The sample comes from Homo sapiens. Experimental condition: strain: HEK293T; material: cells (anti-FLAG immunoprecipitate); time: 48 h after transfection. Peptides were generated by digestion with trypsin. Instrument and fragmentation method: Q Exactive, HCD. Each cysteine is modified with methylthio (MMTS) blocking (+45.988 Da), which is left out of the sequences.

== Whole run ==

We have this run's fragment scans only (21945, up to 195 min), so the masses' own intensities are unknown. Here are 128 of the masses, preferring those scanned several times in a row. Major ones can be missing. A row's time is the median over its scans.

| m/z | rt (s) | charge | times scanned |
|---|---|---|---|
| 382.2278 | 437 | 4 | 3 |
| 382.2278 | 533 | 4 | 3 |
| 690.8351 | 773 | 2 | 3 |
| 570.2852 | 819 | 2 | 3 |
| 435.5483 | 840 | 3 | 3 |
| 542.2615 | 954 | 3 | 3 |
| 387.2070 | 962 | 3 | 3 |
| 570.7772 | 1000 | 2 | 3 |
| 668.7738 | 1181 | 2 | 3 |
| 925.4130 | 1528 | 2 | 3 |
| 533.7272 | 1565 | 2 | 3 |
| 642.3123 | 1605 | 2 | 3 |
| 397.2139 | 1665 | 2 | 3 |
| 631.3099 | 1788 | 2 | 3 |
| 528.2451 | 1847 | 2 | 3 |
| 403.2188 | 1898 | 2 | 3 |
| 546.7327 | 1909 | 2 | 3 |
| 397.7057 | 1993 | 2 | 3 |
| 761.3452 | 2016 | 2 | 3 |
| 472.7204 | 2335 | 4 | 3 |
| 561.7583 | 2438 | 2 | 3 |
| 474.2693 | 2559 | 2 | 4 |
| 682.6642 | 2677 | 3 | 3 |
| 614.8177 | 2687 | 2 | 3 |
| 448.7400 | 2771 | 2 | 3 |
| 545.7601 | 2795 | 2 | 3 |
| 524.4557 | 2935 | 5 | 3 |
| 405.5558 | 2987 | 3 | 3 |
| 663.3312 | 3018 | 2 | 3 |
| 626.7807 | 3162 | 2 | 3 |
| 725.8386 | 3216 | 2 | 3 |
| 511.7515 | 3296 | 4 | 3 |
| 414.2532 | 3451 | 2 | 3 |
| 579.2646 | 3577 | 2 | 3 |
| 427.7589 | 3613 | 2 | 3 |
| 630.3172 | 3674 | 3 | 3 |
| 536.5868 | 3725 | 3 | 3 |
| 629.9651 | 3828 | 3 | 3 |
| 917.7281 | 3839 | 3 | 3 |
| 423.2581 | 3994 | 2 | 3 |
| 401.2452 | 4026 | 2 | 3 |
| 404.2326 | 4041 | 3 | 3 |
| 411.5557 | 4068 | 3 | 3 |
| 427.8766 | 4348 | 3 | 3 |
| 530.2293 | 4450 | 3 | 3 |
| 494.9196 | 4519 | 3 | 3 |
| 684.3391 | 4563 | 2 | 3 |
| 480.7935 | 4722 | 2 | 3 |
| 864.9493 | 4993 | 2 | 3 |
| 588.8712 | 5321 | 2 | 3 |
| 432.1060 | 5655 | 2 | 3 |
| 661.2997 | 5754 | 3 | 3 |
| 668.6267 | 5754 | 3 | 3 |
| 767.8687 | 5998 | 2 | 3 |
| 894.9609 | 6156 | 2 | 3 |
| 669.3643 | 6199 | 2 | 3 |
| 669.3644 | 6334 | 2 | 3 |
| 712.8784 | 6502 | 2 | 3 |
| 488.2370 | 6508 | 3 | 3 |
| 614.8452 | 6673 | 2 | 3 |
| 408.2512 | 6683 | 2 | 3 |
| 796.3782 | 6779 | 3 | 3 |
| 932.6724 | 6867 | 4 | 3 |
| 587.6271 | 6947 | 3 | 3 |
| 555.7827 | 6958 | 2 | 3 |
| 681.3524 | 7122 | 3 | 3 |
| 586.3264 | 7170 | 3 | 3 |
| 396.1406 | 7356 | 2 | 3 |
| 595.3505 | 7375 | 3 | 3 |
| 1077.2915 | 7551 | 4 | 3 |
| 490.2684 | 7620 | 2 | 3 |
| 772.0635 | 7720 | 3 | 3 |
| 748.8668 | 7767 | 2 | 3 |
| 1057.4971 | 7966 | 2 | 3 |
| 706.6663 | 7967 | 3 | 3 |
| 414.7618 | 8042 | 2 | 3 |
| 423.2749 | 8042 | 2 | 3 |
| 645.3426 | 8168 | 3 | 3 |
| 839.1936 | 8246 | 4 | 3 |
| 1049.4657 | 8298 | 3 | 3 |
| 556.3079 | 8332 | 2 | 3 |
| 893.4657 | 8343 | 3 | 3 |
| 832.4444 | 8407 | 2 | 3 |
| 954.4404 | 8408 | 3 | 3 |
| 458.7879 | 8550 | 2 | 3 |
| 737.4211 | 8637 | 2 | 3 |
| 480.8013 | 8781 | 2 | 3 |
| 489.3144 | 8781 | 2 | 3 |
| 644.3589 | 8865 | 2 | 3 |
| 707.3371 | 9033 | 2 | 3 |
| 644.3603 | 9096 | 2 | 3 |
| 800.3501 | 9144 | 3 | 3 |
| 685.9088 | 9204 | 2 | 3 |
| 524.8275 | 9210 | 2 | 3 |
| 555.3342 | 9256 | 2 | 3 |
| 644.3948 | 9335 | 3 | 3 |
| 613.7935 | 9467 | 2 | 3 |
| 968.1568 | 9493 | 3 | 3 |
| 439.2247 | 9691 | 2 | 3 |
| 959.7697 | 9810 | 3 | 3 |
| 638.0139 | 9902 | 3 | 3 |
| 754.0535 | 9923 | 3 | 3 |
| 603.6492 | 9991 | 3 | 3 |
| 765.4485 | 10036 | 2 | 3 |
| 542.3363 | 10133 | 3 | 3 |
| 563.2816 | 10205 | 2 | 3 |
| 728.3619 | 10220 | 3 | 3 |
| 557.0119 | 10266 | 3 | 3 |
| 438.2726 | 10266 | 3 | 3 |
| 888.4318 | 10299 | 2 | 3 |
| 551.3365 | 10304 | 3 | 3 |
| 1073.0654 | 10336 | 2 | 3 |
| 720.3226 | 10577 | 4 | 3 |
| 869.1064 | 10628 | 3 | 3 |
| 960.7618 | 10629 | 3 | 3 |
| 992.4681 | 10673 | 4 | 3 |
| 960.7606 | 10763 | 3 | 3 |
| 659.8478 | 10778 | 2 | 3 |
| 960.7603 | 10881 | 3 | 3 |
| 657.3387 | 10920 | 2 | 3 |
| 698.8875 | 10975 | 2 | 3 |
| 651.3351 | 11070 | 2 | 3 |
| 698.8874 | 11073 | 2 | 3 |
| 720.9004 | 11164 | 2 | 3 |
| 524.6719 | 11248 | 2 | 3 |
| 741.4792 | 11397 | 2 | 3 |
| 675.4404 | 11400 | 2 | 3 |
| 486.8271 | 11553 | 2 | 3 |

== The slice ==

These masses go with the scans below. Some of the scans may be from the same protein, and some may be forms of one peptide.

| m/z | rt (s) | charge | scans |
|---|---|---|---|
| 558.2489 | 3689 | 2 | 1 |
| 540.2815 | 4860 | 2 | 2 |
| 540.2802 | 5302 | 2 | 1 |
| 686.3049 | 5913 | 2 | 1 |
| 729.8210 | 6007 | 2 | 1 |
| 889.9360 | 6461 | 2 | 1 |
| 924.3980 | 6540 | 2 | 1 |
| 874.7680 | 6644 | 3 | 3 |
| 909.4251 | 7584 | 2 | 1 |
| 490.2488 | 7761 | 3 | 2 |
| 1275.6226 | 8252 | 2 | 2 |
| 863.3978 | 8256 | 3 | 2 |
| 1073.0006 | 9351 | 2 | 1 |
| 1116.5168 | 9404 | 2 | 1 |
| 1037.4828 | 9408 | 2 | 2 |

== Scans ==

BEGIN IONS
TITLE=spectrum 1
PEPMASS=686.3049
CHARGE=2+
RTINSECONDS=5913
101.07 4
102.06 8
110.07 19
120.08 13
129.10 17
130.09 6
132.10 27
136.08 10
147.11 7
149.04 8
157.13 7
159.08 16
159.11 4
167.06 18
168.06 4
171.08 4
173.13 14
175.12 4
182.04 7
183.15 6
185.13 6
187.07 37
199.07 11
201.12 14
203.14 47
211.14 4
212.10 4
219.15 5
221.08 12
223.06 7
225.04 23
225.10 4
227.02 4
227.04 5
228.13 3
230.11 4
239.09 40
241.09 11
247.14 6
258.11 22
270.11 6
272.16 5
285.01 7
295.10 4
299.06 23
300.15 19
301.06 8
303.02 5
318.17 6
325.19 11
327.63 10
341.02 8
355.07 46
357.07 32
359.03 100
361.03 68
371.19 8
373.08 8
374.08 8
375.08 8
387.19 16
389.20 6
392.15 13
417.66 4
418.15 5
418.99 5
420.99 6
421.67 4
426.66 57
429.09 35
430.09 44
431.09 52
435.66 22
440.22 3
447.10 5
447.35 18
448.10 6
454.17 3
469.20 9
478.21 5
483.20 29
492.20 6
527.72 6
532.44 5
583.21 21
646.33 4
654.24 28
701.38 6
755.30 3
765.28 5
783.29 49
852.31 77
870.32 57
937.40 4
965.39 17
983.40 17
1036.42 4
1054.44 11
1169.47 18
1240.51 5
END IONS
Hits: {"HSDNEAESIADAL": "confident"}
Source protein: PHD finger protein 3 (PHF3, Q92576)
Marked peaks: 102.06 [imm E], 110.07 [imm H], 132.10 [y1], 185.13 [y2-18], 203.14 [y2], 225.10 [b2], 258.11 [int(ADA)], 272.16 [int(SIA)], 300.15 [y3-18], 318.17 [y3], 327.63 [b6(2+)], 371.19 [y4-18], 387.19 [int(SIAD)], 389.20 [y4], 392.15 [b7(2+)], 426.66 [b8-18(2+)], 435.66 [b8(2+)], 454.17 [b4], 483.20 [b9-18(2+)], 492.20 [b9(2+)], 527.72 [b10(2+)], 583.21 [b5], 654.24 [b6], 765.28 [b7-18], 783.29 [b7], 852.31 [b8-18], 870.32 [b8], 965.39 [b9-18], 983.40 [b9], 1036.42 [b10-18], 1054.44 [b10], 1169.47 [b11], 1240.51 [b12]

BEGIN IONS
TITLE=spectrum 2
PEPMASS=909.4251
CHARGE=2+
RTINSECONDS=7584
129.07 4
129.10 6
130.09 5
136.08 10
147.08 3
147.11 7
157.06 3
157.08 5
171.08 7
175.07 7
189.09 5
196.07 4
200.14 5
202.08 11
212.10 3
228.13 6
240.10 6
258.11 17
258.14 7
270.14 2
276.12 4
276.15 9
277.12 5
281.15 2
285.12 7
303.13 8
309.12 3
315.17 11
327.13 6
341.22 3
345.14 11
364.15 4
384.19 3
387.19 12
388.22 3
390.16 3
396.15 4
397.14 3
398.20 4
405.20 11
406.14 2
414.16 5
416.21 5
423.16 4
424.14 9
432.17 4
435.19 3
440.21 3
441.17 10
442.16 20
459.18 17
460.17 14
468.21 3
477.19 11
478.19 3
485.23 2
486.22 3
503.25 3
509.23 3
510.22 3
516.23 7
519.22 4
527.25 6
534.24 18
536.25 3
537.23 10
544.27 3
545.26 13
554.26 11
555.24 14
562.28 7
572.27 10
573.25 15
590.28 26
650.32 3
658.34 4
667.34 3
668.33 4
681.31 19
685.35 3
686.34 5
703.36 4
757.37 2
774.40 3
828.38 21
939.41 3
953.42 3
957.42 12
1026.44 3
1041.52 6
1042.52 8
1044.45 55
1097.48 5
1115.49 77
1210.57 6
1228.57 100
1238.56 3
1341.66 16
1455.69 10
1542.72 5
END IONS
Hits: {"SSTSNILASEFFEEEK": "confident"}
Source protein: PHD finger protein 3 (PHF3, Q92576)
Marked peaks: 129.10 [y1-18], 130.09 [y1-17], 147.08 [a2], 147.11 [y1], 157.06 [b2-18], 171.08 [int(ST-18)], 175.07 [b2], 189.09 [int(ST)], 200.14 [int(NI-28)], 202.08 [int(SN)], 228.13 [int(NI)], 258.11 [b3-18], 258.14 [y2-18], 276.12 [b3], 276.15 [y2], 277.12 [int(EF)], 285.12 [int(TSN-18)], 303.13 [int(TSN)], 315.17 [int(SNI)], 341.22 [int(NIL)], 345.14 [b4-18], 364.15 [int(SEF)], 387.19 [y3-18], 390.16 [int(STSN)], 405.20 [y3], 416.21 [int(TSNI)], 435.19 [int(ASEF)], 459.18 [b5-18], 460.17 [b5-17], 477.19 [b5], 516.23 [y4-18], 534.24 [y4], 562.28 [a6], 572.27 [b6-18], 573.25 [b6-17], 590.28 [b6], 681.31 [y5], 685.35 [b7-18], 686.34 [b7-17], 703.36 [b7], 757.37 [b8-17], 774.40 [b8], 828.38 [y6], 939.41 [y7-18], 957.42 [y7], 1026.44 [y8-18], 1044.45 [y8], 1097.48 [y9-18], 1115.49 [y9], 1210.57 [y10-18], 1228.57 [y10], 1341.66 [y11], 1455.69 [y12]

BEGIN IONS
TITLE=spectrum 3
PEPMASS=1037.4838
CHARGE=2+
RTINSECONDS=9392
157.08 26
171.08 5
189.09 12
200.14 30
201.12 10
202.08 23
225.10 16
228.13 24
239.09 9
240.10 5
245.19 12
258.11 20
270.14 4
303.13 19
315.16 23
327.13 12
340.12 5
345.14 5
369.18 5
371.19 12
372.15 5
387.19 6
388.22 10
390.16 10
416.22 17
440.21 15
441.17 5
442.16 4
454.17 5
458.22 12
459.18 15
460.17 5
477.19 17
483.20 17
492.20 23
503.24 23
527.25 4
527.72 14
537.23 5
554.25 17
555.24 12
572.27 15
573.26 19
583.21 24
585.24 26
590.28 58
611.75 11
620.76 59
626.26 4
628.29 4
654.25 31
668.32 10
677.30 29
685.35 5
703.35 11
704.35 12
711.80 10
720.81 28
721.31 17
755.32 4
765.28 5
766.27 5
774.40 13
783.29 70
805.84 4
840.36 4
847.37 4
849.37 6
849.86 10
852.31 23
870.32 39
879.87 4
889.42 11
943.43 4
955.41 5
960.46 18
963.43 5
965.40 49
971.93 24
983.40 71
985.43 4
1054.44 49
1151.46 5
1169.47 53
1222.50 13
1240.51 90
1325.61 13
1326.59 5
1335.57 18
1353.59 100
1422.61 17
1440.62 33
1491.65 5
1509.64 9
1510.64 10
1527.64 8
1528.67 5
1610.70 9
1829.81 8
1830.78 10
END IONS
Compared with scan 1, this peptide measures about 702.36 Da heavier. Recurring here: scan 1's b6, b7, b8, b9, b10, b10(2+), b11 and b12.
Hits: {"HSDNEAESIADALSSTSNIL": "confident"}
Source protein: PHD finger protein 3 (PHF3, Q92576)
Marked peaks: 171.08 [int(ST-18)], 189.09 [int(ST)], 200.14 [int(NI-28)], 201.12 [int(SI)], 202.08 [int(SN)], 225.10 [b2], 228.13 [int(NI)], 245.19 [y2], 258.11 [int(ADA)], 303.13 [int(TSN)], 315.16 [int(SNI)], 340.12 [b3], 371.19 [int(IADA)], 387.19 [int(SIAD)], 390.16 [int(STSN)], 416.22 [int(TSNI)], 454.17 [b4], 527.72 [b10(2+)], 583.21 [b5], 585.24 [b11(2+)], 611.75 [b12-18(2+)], 620.76 [b12(2+)], 654.25 [b6], 677.30 [b13(2+)], 703.35 [y7-18], 704.35 [y7-17], 711.80 [b14-18(2+)], 720.81 [b14(2+)], 755.32 [b15-18(2+)], 765.28 [b7-18], 766.27 [b7-17], 783.29 [b7], 805.84 [b16-18(2+)], 849.37 [b17-18(2+)], 849.86 [b17-17(2+)], 852.31 [b8-18], 870.32 [b8], 955.41 [a9], 963.43 [b19-17(2+)], 965.40 [b9-18], 971.93 [b19(2+)], 983.40 [b9], 1054.44 [b10], 1151.46 [b11-18], 1169.47 [b11], 1222.50 [b12-18], 1240.51 [b12], 1353.59 [b13], 1422.61 [b14-18], 1440.62 [b14], 1509.64 [b15-18], 1510.64 [b15-18 iso1], 1527.64 [b15], 1610.70 [b16-18]

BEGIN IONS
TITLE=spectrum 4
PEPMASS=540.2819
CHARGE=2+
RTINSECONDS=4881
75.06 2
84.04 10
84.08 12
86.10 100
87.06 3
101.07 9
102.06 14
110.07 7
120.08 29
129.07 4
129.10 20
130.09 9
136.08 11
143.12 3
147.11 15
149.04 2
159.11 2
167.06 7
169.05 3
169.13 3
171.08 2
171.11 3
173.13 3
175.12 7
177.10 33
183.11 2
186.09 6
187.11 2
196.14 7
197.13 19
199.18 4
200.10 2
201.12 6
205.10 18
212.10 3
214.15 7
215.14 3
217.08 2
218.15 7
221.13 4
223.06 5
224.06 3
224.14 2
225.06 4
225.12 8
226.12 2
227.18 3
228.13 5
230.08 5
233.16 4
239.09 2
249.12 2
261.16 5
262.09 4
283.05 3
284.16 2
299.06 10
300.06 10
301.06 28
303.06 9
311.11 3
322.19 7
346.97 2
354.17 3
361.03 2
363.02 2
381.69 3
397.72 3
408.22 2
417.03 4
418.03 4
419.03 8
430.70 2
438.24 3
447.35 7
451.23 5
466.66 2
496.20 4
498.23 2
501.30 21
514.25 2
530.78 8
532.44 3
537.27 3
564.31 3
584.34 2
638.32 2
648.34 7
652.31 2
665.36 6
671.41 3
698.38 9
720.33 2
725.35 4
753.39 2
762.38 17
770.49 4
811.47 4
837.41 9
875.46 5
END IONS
Hits: {"GFINM[+15.9949]PSVAK": "confident"}
Source protein: PHD finger protein 3 (PHF3, Q92576)
Marked peaks: 84.08 [imm K-17], 86.10 [imm L/I], 87.06 [imm N], 120.08 [imm F], 129.10 [y1-18], 130.09 [y1-17], 147.11 [y1], 177.10 [a2], 201.12 [y2-17], 205.10 [b2], 218.15 [y2], 284.16 [int(PSV)], 381.69 [y7(2+)], 438.24 [y8(2+)], 501.30 [y5], 584.34 [y6-64], 648.34 [y6], 698.38 [y7-64], 762.38 [y7], 811.47 [y8-64], 875.46 [y8]

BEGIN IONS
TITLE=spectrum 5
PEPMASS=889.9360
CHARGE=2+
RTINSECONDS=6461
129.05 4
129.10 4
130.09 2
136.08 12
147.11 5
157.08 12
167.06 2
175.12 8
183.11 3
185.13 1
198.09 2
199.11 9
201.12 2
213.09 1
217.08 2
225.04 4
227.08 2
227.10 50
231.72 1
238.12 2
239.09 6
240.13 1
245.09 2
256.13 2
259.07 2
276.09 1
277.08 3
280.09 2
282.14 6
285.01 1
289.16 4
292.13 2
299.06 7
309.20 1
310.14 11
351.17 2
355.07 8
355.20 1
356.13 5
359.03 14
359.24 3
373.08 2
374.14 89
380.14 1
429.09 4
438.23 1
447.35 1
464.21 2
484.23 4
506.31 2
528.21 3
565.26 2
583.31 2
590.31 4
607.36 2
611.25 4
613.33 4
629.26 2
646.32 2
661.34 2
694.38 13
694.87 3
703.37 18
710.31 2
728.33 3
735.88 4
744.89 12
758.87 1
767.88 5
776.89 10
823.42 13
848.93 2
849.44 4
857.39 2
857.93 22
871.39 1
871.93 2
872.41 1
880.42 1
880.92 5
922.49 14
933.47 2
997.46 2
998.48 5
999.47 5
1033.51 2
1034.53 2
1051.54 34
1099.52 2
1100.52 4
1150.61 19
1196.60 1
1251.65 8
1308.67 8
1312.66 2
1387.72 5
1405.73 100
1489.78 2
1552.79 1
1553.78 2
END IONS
Hits: {"PEM[+15.9949]PGTVEVESTFLAR": "confident"}
Source protein: PHD finger protein 3 (PHF3, Q92576)
Marked peaks: 175.12 [y1], 183.11 [int(TV-18)], 185.13 [int(LA)], 199.11 [a2], 201.12 [int(TV)], 217.08 [int(ES)], 227.10 [b2], 238.12 [int(PGT-18)], 245.09 [int(M[+15.9949]P)], 256.13 [int(PGT)], 259.07 [int(EM[+15.9949]-18)], 277.08 [int(EM[+15.9949])], 310.14 [b3-64], 355.20 [int(PGTV)], 356.13 [b3-18], 359.24 [y3], 374.14 [b3], 464.21 [b5-64], 506.31 [y4], 528.21 [b5], 565.26 [b6-64], 583.31 [int(PGTVEV)], 607.36 [y5], 611.25 [b6-18], 629.26 [b6], 646.32 [y12-17(2+)], 694.38 [y6], 694.87 [y13-17(2+)], 703.37 [y13(2+)], 710.31 [b7-18], 728.33 [b7], 744.89 [y14-64(2+)], 767.88 [y14-18(2+)], 776.89 [y14(2+)], 823.42 [y7], 857.93 [parent-64(2+)], 880.92 [parent-18(2+)], 922.49 [y8], 1033.51 [y9-18], 1034.53 [y9-17], 1051.54 [y9], 1150.61 [y10], 1251.65 [y11], 1308.67 [y12], 1387.72 [y13-18], 1405.73 [y13], 1552.79 [y14], 1553.78 [y14 iso1]

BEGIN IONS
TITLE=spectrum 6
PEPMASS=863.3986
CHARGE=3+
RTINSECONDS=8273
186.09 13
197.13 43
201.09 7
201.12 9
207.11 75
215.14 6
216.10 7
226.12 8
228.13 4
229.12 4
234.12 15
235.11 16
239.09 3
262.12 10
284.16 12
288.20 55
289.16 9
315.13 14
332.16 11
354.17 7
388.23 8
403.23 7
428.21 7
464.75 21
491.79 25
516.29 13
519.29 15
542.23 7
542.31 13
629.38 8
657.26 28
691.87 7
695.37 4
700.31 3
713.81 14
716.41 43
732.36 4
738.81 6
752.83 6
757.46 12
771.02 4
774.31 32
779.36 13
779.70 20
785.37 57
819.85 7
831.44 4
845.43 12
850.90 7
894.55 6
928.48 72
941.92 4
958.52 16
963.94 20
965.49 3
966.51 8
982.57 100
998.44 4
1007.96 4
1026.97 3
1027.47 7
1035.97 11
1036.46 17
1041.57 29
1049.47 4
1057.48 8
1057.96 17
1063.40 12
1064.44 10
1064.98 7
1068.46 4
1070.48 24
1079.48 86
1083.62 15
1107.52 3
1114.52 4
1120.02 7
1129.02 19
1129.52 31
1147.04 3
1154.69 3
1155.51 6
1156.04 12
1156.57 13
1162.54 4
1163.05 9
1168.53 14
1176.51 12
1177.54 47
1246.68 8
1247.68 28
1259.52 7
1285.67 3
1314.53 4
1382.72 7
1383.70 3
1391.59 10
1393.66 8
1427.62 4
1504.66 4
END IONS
Hits: {"AYPVSGSPEYLTEDLPDSIQVGGR with a calcium ion in place of two protons (+37.947 Da) (unlocalised)": "probable"}
Source protein: PHD finger protein 3 (PHF3, Q92576)
Marked peaks: 207.11 [a2], 235.11 [b2], 284.16 [int(PVS)], 289.16 [y3], 332.16 [b3], 388.23 [y4], 428.21 [int(PVSGS)], 464.75 [y9(2+)], 516.29 [y5], 629.38 [y6], 716.41 [y7], 785.37 [y22(3+)], 831.44 [y8], 850.90 [y15(2+)], 928.48 [y9], 963.94 [y17(2+)], 998.44 [y18-18(2+)], 1026.97 [y19-18(2+)], 1027.47 [y19-17(2+)], 1035.97 [y19(2+)], 1036.46 [y19(2+) iso1], 1041.57 [y10], 1070.48 [y20-18(2+)], 1079.48 [y20(2+)], 1120.02 [y21-18(2+)], 1129.02 [y21(2+)], 1129.52 [y21(2+) iso1], 1168.53 [y22-18(2+)], 1177.54 [y22(2+)]

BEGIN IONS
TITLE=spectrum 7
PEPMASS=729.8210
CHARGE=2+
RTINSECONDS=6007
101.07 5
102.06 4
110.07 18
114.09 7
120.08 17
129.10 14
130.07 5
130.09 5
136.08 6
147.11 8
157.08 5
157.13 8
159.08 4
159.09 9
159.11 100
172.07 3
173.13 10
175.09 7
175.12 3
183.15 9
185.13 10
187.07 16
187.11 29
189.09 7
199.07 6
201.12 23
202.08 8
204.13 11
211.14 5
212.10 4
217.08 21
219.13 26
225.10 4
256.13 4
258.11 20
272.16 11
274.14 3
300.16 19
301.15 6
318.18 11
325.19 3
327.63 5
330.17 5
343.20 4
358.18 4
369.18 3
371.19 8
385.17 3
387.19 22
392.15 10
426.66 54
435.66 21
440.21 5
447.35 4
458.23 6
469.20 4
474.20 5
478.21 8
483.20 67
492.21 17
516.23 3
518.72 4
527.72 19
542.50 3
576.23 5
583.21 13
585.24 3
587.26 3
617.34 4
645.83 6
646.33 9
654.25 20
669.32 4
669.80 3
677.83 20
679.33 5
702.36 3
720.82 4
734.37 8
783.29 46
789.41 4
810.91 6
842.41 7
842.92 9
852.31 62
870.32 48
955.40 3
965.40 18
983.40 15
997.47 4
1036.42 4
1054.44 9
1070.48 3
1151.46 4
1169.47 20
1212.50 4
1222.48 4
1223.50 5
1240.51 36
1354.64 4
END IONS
Against scan 1, this peptide measures about 87.03 Da heavier. The peaks in common include that scan's b8, b8(2+), b9, b9(2+), b10, b10(2+), b11 and b12. Shifted by that mass: that scan's y1 to 219.13 (y2 here).
Hits: {"HSDNEAESIADALS": "confident"}
Source protein: PHD finger protein 3 (PHF3, Q92576)
Marked peaks: 102.06 [imm E], 110.07 [imm H], 157.13 [int(IA-28)], 159.08 [int(AD-28)], 185.13 [int(IA)], 187.07 [int(AD)], 189.09 [int(ES-28)], 199.07 [int(ES-18)], 201.12 [y2-18], 217.08 [int(ES)], 219.13 [y2], 225.10 [b2], 258.11 [int(ADA)], 272.16 [y3-18], 300.16 [int(IAD)], 330.17 [int(ESI)], 371.19 [int(IADA)], 387.19 [y4-18], 392.15 [b7(2+)], 426.66 [b8-18(2+)], 435.66 [b8(2+)], 458.23 [y5-18], 483.20 [b9-18(2+)], 492.21 [b9(2+)], 518.72 [b10-18(2+)], 527.72 [b10(2+)], 576.23 [b11-18(2+)], 583.21 [b5], 585.24 [b11(2+)], 654.25 [b6], 720.82 [parent-18(2+)], 783.29 [b7], 852.31 [b8-18], 870.32 [b8], 965.40 [b9-18], 983.40 [b9], 1036.42 [b10-18], 1054.44 [b10], 1151.46 [b11-18], 1169.47 [b11], 1240.51 [b12]

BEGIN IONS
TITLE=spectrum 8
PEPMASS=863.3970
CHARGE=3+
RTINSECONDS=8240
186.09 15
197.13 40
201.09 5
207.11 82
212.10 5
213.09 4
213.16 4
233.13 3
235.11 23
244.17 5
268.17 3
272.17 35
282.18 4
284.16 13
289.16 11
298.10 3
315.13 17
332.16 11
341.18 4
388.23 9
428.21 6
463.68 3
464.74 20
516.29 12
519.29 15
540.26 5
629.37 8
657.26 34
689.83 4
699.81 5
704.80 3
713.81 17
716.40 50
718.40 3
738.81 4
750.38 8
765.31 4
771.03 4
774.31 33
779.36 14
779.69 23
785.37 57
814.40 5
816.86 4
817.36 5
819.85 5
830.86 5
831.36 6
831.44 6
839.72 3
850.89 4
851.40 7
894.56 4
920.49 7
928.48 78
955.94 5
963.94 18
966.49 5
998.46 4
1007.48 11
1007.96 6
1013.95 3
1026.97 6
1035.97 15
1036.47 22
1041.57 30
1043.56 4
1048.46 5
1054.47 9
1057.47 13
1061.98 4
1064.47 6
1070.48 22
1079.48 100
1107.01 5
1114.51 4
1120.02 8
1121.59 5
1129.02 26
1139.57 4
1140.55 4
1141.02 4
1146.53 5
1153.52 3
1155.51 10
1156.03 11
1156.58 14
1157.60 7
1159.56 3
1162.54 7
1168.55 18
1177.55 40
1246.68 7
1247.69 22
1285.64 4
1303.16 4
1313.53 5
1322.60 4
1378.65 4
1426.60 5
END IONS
The same precursor as scan 6. A modification may sit on another residue here, which would move the fragments between the two sites. Shared peaks include scan 6's y9(2+), y10, y17(2+), y19(2+), y20(2+), y21(2+), y22(2+) and y22(3+).
Hits: {"AYPVSGSPEYLTEDLPDSIQVGGR with a calcium ion in place of two protons (+37.947 Da); the site is not settled": "probable"}
Source protein: PHD finger protein 3 (PHF3, Q92576)
Marked peaks: 197.13 [int(PV)], 207.11 [a2], 213.09 [int(PD)], 235.11 [b2], 284.16 [int(PVS)], 289.16 [y3], 332.16 [b3], 341.18 [int(PVSG)], 388.23 [y4], 428.21 [int(PVSGS)], 464.74 [y9(2+)], 516.29 [y5], 629.37 [y6], 716.40 [y7], 785.37 [y22(3+)], 814.40 [y8-17], 831.44 [y8], 839.72 [y23(3+)], 928.48 [y9], 963.94 [y17(2+)], 998.46 [y18-18(2+)], 1026.97 [y19-18(2+)], 1035.97 [y19(2+)], 1036.47 [y19(2+) iso1], 1041.57 [y10], 1070.48 [y20-18(2+)], 1079.48 [y20(2+)], 1120.02 [y21-18(2+)], 1129.02 [y21(2+)], 1139.57 [y11-17], 1168.55 [y22-18(2+)], 1177.55 [y22(2+)], 1285.64 [y12]

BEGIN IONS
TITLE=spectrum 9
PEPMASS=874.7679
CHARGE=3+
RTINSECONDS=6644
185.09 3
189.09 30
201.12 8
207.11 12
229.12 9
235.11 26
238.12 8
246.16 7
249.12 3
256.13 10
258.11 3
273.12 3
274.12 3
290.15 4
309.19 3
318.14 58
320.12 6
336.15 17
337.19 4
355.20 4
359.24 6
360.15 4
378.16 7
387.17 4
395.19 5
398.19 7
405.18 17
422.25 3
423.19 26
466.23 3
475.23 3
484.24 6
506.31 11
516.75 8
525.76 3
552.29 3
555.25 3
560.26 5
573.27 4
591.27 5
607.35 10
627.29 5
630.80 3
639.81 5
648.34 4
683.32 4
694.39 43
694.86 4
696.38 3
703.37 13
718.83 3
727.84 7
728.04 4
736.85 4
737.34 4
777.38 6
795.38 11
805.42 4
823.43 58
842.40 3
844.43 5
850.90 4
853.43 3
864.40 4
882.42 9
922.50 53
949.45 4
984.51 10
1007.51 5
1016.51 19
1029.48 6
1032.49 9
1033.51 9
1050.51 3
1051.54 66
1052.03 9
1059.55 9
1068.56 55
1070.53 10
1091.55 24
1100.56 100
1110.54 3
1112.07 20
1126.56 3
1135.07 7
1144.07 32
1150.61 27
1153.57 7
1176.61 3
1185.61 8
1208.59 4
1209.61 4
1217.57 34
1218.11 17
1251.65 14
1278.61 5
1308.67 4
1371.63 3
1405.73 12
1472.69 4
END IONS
Compared with scan 5, the neutral mass is about 843.42 Da heavier. Shared peaks include that scan's y7, y8, y9, y10, y11, y12, y13 and y13(2+). Shifted by that mass: that scan's b5 to 1371.63 (b13 here), b6 to 1472.69 (b14 here).
Hits: {"STFSPAPRPEM[+15.9949]PGTVEVESTFLAR": "confident"}
Source protein: PHD finger protein 3 (PHF3, Q92576)
Marked peaks: 185.09 [int(SP)], 189.09 [b2], 201.12 [int(TV)], 207.11 [int(FS-28)], 229.12 [int(VE)], 235.11 [int(FS)], 238.12 [int(SPA-18)], 246.16 [y2], 249.12 [int(TF)], 256.13 [int(SPA)], 318.14 [b3-18], 336.15 [b3], 355.20 [int(PGTV)], 359.24 [y3], 395.19 [a4], 405.18 [b4-18], 422.25 [int(PAPR)], 423.19 [b4], 484.24 [int(PGTVE)], 506.31 [y4], 573.27 [b6-18], 591.27 [b6], 607.35 [y5], 627.29 [int(PRPEM[+15.9949])], 648.34 [int(PAPRPE)], 694.39 [y6], 694.86 [y13-17(2+)], 703.37 [y13(2+)], 727.84 [b14-18(2+)], 736.85 [b14(2+)], 777.38 [b15-18(2+)], 805.42 [y7-18], 823.43 [y7], 844.43 [b8], 850.90 [b16(2+)], 922.50 [y8], 984.51 [y18-64(2+)], 1007.51 [y18-18(2+)], 1016.51 [y18(2+)], 1051.54 [y9], 1052.03 [y19(2+)], 1068.56 [y20-64(2+)], 1091.55 [y20-18(2+)], 1100.56 [y20(2+)], 1112.07 [y21-64(2+)], 1135.07 [y21-18(2+)], 1144.07 [y21(2+)], 1150.61 [y10], 1208.59 [y22-18(2+)], 1251.65 [y11], 1308.67 [y12], 1371.63 [b13], 1405.73 [y13], 1472.69 [b14]

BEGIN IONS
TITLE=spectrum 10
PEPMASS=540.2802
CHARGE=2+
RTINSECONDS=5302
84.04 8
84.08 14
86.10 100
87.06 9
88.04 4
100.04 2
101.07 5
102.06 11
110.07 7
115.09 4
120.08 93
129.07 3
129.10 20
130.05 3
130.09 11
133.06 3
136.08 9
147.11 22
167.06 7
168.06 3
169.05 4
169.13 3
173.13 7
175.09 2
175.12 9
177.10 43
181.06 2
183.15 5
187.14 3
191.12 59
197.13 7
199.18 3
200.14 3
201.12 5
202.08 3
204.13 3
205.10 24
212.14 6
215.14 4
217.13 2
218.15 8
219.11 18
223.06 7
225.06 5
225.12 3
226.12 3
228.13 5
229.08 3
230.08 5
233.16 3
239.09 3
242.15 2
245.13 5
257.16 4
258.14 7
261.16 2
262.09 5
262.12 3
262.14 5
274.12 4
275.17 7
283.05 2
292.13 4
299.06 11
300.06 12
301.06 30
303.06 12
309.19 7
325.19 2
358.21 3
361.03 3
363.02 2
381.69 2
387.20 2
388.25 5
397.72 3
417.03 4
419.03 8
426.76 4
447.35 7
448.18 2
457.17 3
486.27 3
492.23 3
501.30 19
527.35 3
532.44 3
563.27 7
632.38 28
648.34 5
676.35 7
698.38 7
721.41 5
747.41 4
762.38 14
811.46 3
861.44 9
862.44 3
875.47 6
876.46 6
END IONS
The same precursor as scan 4, but 7 min later. The peaks in common include that scan's b2, y1, y2, y5, y6, y7, y7(2+) and y8.
Hits: {"GFINM[+15.9949]PSVAK": "likely", "AFNDPFIQK": "unlikely"}
Source protein: PHD finger protein 3 (PHF3, Q92576), if the peptide is right
Marked peaks, assuming the first: 84.08 [imm K-17], 86.10 [imm L/I], 87.06 [imm N], 120.08 [imm F], 129.10 [y1-18], 130.09 [y1-17], 147.11 [y1], 177.10 [a2], 200.14 [y2-18], 201.12 [y2-17], 205.10 [b2], 218.15 [y2], 242.15 [y5-18(2+)], 258.14 [int(SVA)], 381.69 [y7(2+)], 501.30 [y5], 648.34 [y6], 698.38 [y7-64], 762.38 [y7], 811.46 [y8-64], 875.47 [y8], 876.46 [y8 iso1]

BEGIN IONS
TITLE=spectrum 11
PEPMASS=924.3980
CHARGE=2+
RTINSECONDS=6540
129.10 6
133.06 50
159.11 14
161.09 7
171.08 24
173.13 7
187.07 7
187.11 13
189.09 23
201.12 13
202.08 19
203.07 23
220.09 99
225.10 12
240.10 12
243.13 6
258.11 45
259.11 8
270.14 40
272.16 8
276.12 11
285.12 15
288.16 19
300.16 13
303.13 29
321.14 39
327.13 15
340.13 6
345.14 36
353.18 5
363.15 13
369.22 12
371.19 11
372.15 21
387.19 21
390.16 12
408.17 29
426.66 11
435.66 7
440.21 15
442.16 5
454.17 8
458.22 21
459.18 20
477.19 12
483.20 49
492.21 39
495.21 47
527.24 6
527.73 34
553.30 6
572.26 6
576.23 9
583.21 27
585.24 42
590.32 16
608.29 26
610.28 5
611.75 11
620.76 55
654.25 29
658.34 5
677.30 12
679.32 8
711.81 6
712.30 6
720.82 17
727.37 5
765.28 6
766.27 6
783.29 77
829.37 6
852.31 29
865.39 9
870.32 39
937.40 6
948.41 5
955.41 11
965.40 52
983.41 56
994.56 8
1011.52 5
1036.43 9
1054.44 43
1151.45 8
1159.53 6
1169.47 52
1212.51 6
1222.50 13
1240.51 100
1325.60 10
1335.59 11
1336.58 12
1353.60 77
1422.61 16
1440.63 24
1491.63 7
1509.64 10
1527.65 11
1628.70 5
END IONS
Compared with scan 3, this peptide measures about 226.17 Da lighter. Recurring here: that scan's b11(2+), b12, b12(2+), b13, b13(2+), b14, b14(2+) and b15.
Hits: {"HSDNEAESIADALSSTSN": "confident"}
Source protein: PHD finger protein 3 (PHF3, Q92576)
Marked peaks: 133.06 [y1], 161.09 [int(ST-28)], 171.08 [int(ST-18)], 173.13 [int(SI-28)], 187.07 [int(AD)], 189.09 [int(ST)], 201.12 [int(SI)], 202.08 [y2-18], 203.07 [y2-17], 220.09 [y2], 225.10 [b2], 258.11 [int(ADA)], 270.14 [int(LSS-18)], 272.16 [int(SIA)], 276.12 [int(SST)], 288.16 [int(LSS)], 300.16 [int(IAD)], 303.13 [y3-18], 321.14 [y3], 340.13 [b3], 363.15 [int(SSTS)], 371.19 [int(IADA)], 387.19 [int(SIAD)], 390.16 [y4-18], 408.17 [y4], 454.17 [b4], 477.19 [y5-18], 483.20 [b9-18(2+)], 492.21 [b9(2+)], 495.21 [y5], 527.73 [b10(2+)], 576.23 [b11-18(2+)], 583.21 [b5], 585.24 [b11(2+)], 608.29 [y6], 611.75 [b12-18(2+)], 620.76 [b12(2+)], 654.25 [b6], 677.30 [b13(2+)], 679.32 [y7], 711.81 [b14-18(2+)], 712.30 [b14-17(2+)], 720.82 [b14(2+)], 765.28 [b7-18], 766.27 [b7-17], 783.29 [b7], 852.31 [b8-18], 865.39 [y9], 870.32 [b8], 955.41 [a9], 965.40 [b9-18], 983.41 [b9], 1036.43 [b10-18], 1054.44 [b10], 1151.45 [b11-18], 1169.47 [b11], 1212.51 [a12], 1222.50 [b12-18], 1240.51 [b12], 1325.60 [a13], 1335.59 [b13-18], 1353.60 [b13], 1422.61 [b14-18], 1440.63 [b14], 1491.63 [y15-17], 1509.64 [b15-18], 1527.65 [b15], 1628.70 [b16]

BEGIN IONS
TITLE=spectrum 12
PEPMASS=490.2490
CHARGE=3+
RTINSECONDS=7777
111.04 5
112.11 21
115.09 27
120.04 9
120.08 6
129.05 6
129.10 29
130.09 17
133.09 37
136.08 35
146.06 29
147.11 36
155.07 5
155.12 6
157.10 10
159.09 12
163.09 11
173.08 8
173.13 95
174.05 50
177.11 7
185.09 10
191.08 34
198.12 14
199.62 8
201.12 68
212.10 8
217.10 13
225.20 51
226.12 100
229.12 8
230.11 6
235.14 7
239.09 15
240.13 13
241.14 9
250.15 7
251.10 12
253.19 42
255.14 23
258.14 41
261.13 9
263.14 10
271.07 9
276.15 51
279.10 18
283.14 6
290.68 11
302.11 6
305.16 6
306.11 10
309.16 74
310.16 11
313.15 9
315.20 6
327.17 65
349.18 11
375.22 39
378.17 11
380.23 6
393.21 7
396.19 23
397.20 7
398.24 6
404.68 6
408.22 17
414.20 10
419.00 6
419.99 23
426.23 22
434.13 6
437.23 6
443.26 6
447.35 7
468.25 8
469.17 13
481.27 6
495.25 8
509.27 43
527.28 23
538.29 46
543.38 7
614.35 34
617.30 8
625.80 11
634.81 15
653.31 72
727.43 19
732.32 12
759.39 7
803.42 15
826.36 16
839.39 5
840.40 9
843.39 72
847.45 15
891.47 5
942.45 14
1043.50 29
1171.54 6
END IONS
Hits: {"ISPQTVW[+3.9949]DYVEK": "probable"}
Source protein: PHD finger protein 3 (PHF3, Q92576)
Marked peaks: 129.10 [y1-18], 130.09 [y1-17], 136.08 [imm Y], 147.11 [y1], 157.10 [int(SP-28)], 159.09 [imm W], 173.13 [a2], 185.09 [int(SP)], 198.12 [int(PQ-28)], 201.12 [b2], 212.10 [int(QT-18)], 226.12 [int(PQ)], 229.12 [int(VE)], 230.11 [int(QT)], 235.14 [int(YV-28)], 251.10 [int(DY-28)], 258.14 [y2-18], 263.14 [int(YV)], 276.15 [y2], 279.10 [int(DY)], 306.11 [int(W[+3.9949]D)], 309.16 [int(PQT-18)], 313.15 [int(SPQ)], 327.17 [int(PQT)], 375.22 [y3], 378.17 [int(DYV)], 398.24 [a4], 408.22 [b4-18], 414.20 [int(SPQT)], 426.23 [b4], 469.17 [int(W[+3.9949]DY)], 509.27 [b5-18], 527.28 [b5], 538.29 [y4], 625.80 [y10-18(2+)], 634.81 [y10(2+)], 653.31 [y5], 826.36 [y6-17], 843.39 [y6], 942.45 [y7], 1043.50 [y8]

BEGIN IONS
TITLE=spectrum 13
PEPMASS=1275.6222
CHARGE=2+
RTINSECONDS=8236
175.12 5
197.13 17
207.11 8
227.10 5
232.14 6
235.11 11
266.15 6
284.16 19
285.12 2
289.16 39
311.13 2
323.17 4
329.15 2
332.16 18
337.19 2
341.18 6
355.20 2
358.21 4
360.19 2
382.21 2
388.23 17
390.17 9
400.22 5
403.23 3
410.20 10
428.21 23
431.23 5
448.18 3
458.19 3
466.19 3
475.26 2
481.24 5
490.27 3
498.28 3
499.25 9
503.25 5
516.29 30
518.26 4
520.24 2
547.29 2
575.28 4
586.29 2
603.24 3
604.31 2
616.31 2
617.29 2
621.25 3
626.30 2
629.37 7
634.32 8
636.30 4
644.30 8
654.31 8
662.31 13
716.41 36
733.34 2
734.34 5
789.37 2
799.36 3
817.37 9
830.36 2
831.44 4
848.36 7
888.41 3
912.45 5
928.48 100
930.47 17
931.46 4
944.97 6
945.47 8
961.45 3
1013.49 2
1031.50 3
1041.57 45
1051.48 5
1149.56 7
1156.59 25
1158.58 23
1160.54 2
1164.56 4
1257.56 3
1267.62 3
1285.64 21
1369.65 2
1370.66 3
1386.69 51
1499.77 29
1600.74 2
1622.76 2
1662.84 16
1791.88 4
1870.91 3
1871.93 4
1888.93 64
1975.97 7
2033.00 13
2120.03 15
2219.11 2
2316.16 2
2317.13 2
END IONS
Against scan 8, the neutral mass is about 37.94 Da lighter. Recurring here: scan 8's y4, y5, y6, y7, y8, y9, y10 and y12. Moved by the same mass, divided by the ion's charge: that scan's y17(2+) to 944.97, y22(2+) to 1158.58.
Hits: {"AYPVSGSPEYLTEDLPDSIQVGGR": "confident"}
Source protein: PHD finger protein 3 (PHF3, Q92576)
Marked peaks: 175.12 [y1], 197.13 [int(PV)], 207.11 [a2], 227.10 [int(PE)], 232.14 [y2], 235.11 [b2], 266.15 [int(PVS-18)], 284.16 [int(PVS)], 289.16 [y3], 329.15 [int(SGSP)], 332.16 [b3], 341.18 [int(PVSG)], 360.19 [int(YPV)], 388.23 [y4], 390.17 [int(PEY)], 403.23 [a4], 428.21 [int(PVSGS)], 431.23 [b4], 490.27 [a5], 503.25 [int(PEYL)], 516.29 [y5], 518.26 [b5], 547.29 [a6], 575.28 [b6], 629.37 [y6], 634.32 [y12-18(2+)], 644.30 [b7-18], 662.31 [b7], 716.41 [y7], 733.34 [int(PEYLTE)], 831.44 [y8], 888.41 [b9], 928.48 [y9], 944.97 [y17(2+)], 945.47 [y17(2+) iso1], 1041.57 [y10], 1051.48 [b10], 1149.56 [y22-18(2+)], 1156.59 [y11], 1158.58 [y22(2+)], 1164.56 [b11], 1267.62 [y12-18], 1285.64 [y12], 1369.65 [y13-17], 1370.66 [y13-17 iso1], 1386.69 [y13], 1499.77 [y14], 1622.76 [b15], 1662.84 [y15], 1791.88 [y16], 1870.91 [y17-18], 1871.93 [y17-17], 1888.93 [y17], 1975.97 [y18], 2033.00 [y19], 2120.03 [y20], 2219.11 [y21], 2316.16 [y22]

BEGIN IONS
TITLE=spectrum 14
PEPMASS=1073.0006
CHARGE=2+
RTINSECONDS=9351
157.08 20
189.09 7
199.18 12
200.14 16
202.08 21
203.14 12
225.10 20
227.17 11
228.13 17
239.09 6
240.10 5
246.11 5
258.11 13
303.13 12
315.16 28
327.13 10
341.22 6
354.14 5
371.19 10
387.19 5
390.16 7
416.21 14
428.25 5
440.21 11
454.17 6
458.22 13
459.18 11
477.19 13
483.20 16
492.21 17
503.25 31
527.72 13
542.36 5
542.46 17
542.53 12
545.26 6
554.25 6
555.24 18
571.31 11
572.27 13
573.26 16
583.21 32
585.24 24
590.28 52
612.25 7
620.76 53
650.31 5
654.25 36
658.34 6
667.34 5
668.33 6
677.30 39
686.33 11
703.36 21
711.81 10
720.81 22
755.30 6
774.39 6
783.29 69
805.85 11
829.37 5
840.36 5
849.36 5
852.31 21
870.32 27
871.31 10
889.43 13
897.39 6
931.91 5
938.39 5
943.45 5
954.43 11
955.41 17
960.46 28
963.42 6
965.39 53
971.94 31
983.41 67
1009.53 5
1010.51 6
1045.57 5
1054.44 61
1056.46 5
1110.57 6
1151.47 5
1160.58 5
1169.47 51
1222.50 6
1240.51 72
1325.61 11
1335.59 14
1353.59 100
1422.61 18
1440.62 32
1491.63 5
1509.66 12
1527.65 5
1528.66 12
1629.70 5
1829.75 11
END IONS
Compared with scan 3, the neutral mass is about 71.03 Da heavier. Shared peaks include that scan's b12, b12(2+), b13, b13(2+), b14, b14(2+), b15 and b19(2+).
Hits: {"HSDNEAESIADALSSTSNILA": "confident"}
Source protein: PHD finger protein 3 (PHF3, Q92576)
Marked peaks: 189.09 [int(ST)], 199.18 [int(IL-28)], 200.14 [int(NI-28)], 202.08 [int(SN)], 203.14 [y2], 225.10 [b2], 227.17 [int(IL)], 228.13 [int(NI)], 258.11 [int(ADA)], 303.13 [int(TSN)], 315.16 [int(SNI)], 341.22 [int(NIL)], 371.19 [int(IADA)], 387.19 [int(SIAD)], 390.16 [int(STSN)], 416.21 [int(TSNI)], 428.25 [int(SNIL)], 454.17 [b4], 527.72 [b10(2+)], 583.21 [b5], 585.24 [b11(2+)], 612.25 [b12-17(2+)], 620.76 [b12(2+)], 654.25 [b6], 677.30 [b13(2+)], 711.81 [b14-18(2+)], 720.81 [b14(2+)], 783.29 [b7], 805.85 [b16-18(2+)], 849.36 [b17-18(2+)], 852.31 [b8-18], 870.32 [b8], 955.41 [a9], 963.42 [b19-17(2+)], 965.39 [b9-18], 971.94 [b19(2+)], 983.41 [b9], 1054.44 [b10], 1151.47 [b11-18], 1169.47 [b11], 1222.50 [b12-18], 1240.51 [b12], 1335.59 [b13-18], 1353.59 [b13], 1422.61 [b14-18], 1440.62 [b14], 1527.65 [b15]

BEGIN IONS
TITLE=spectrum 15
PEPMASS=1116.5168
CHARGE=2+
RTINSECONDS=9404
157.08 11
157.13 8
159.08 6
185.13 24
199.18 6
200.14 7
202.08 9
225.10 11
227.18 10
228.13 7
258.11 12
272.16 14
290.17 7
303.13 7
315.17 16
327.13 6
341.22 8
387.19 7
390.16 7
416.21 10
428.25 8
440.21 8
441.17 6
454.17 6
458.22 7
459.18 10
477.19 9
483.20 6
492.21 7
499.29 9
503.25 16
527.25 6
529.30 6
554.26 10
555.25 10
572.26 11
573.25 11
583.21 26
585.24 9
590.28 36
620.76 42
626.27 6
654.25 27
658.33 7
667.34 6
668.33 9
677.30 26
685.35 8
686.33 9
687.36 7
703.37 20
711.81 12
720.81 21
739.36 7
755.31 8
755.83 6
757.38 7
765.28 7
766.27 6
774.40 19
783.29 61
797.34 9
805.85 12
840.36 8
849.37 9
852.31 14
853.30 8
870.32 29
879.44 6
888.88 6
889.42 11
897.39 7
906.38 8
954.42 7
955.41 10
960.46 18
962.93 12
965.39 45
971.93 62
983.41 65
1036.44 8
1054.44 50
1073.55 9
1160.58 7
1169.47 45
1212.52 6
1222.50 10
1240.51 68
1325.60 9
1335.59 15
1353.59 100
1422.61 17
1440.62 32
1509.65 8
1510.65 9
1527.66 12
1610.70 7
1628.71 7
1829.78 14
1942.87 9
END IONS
Against scan 14, this peptide measures about 87.03 Da heavier. The peaks in common include scan 14's b12, b12(2+), b13, b13(2+), b14, b14(2+), b15 and b19(2+). Moved by the same mass: scan 14's y2 to 290.17 (y3 here).
Hits: {"HSDNEAESIADALSSTSNILAS": "confident"}
Source protein: PHD finger protein 3 (PHF3, Q92576)
Marked peaks: 157.13 [int(IA-28)], 159.08 [y2-18], 185.13 [int(IA)], 199.18 [int(IL-28)], 200.14 [int(NI-28)], 202.08 [int(SN)], 225.10 [b2], 227.18 [int(IL)], 228.13 [int(NI)], 258.11 [int(ADA)], 272.16 [y3-18], 290.17 [y3], 303.13 [int(TSN)], 315.17 [int(SNI)], 341.22 [int(NIL)], 387.19 [int(SIAD)], 390.16 [int(STSN)], 416.21 [int(TSNI)], 428.25 [int(SNIL)], 454.17 [b4], 499.29 [y5-18], 583.21 [b5], 585.24 [b11(2+)], 620.76 [b12(2+)], 654.25 [b6], 677.30 [b13(2+)], 711.81 [b14-18(2+)], 720.81 [b14(2+)], 765.28 [b7-18], 766.27 [b7-17], 774.40 [y8-18], 783.29 [b7], 805.85 [b16-18(2+)], 849.37 [b17-18(2+)], 852.31 [b8-18], 853.30 [b8-17], 870.32 [b8], 879.44 [y9], 906.38 [b18-18(2+)], 955.41 [a9], 962.93 [b19-18(2+)], 965.39 [b9-18], 971.93 [b19(2+)], 983.41 [b9], 1036.44 [b10-18], 1054.44 [b10], 1160.58 [y12-18], 1169.47 [b11], 1222.50 [b12-18], 1240.51 [b12], 1325.60 [a13], 1335.59 [b13-18], 1353.59 [b13], 1422.61 [b14-18], 1440.62 [b14], 1509.65 [b15-18], 1510.65 [b15-18 iso1], 1527.66 [b15], 1610.70 [b16-18], 1628.71 [b16], 1829.78 [b18], 1942.87 [b19]

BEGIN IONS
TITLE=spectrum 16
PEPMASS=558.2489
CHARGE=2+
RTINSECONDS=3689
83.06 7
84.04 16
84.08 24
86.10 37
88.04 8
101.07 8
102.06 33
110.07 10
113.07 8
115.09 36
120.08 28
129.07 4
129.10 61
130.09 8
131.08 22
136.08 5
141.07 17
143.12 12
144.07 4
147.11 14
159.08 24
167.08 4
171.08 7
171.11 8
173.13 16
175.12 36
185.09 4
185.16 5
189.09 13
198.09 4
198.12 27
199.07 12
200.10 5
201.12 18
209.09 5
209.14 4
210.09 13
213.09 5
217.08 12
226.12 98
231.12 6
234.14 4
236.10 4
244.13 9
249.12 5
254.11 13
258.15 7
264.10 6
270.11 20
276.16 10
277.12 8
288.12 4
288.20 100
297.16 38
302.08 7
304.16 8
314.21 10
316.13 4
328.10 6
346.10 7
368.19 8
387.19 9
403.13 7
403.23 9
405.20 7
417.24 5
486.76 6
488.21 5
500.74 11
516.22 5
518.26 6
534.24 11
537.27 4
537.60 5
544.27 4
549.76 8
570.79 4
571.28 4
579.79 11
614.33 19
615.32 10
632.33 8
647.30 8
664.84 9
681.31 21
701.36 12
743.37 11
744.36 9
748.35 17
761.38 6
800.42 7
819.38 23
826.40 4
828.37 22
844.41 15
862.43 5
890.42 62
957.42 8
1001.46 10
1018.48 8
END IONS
Compared with scan 2, the neutral mass is about 702.35 Da lighter. Shared peaks include that scan's y1, y2, y3, y4, y5, y6 and y7.
Hits: {"ASEFFEEEK": "confident"}
Source protein: PHD finger protein 3 (PHF3, Q92576)
Marked peaks: 84.04 [imm E-18], 84.08 [imm K-17], 102.06 [imm E], 120.08 [imm F], 129.10 [y1-18], 130.09 [y1-17], 131.08 [a2], 141.07 [b2-18], 147.11 [y1], 159.08 [b2], 258.15 [y2-18], 270.11 [b3-18], 276.16 [y2], 288.12 [b3], 387.19 [y3-18], 405.20 [y3], 534.24 [y4], 681.31 [y5], 828.37 [y6], 957.42 [y7]

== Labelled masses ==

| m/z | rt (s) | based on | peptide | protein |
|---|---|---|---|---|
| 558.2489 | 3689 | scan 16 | ASEFFEEEK | PHF3 |
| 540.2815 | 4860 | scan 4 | GFINM[+15.9949]PSVAK | PHF3 |
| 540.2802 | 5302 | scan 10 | GFINM[+15.9949]PSVAK (uncertain) | PHF3, if the peptide is right |
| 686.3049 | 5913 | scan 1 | HSDNEAESIADAL | PHF3 |
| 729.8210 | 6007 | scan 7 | HSDNEAESIADALS | PHF3 |
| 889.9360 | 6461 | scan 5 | PEM[+15.9949]PGTVEVESTFLAR | PHF3 |
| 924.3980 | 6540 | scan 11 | HSDNEAESIADALSSTSN | PHF3 |
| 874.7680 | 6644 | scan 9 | STFSPAPRPEM[+15.9949]PGTVEVESTFLAR | PHF3 |
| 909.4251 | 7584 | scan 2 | SSTSNILASEFFEEEK | PHF3 |
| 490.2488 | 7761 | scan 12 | ISPQTVW[+3.9949]DYVEK | PHF3 |
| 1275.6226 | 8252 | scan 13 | AYPVSGSPEYLTEDLPDSIQVGGR | PHF3 |
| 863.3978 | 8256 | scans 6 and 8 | AYPVSGSPEYLTEDLPDSIQVGGR plus a calcium ion in place of two protons (+37.947 Da), site not determined | PHF3 |
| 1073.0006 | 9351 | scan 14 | HSDNEAESIADALSSTSNILA | PHF3 |
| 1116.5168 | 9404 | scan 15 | HSDNEAESIADALSSTSNILAS | PHF3 |
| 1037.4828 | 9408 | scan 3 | HSDNEAESIADALSSTSNIL | PHF3 |

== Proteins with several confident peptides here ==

- Scans 1, 2, 3, 4, 5, 6, 7, 8, 9, 11, 12, 13, 14, 15 and 16: 13 peptides of PHD finger protein 3 (PHF3, Q92576). These scans cover residues 1147-1175, 1181-1204, 1211-1220 and 1225-1260 of its 2039 residues. Scan 10 may belong here too.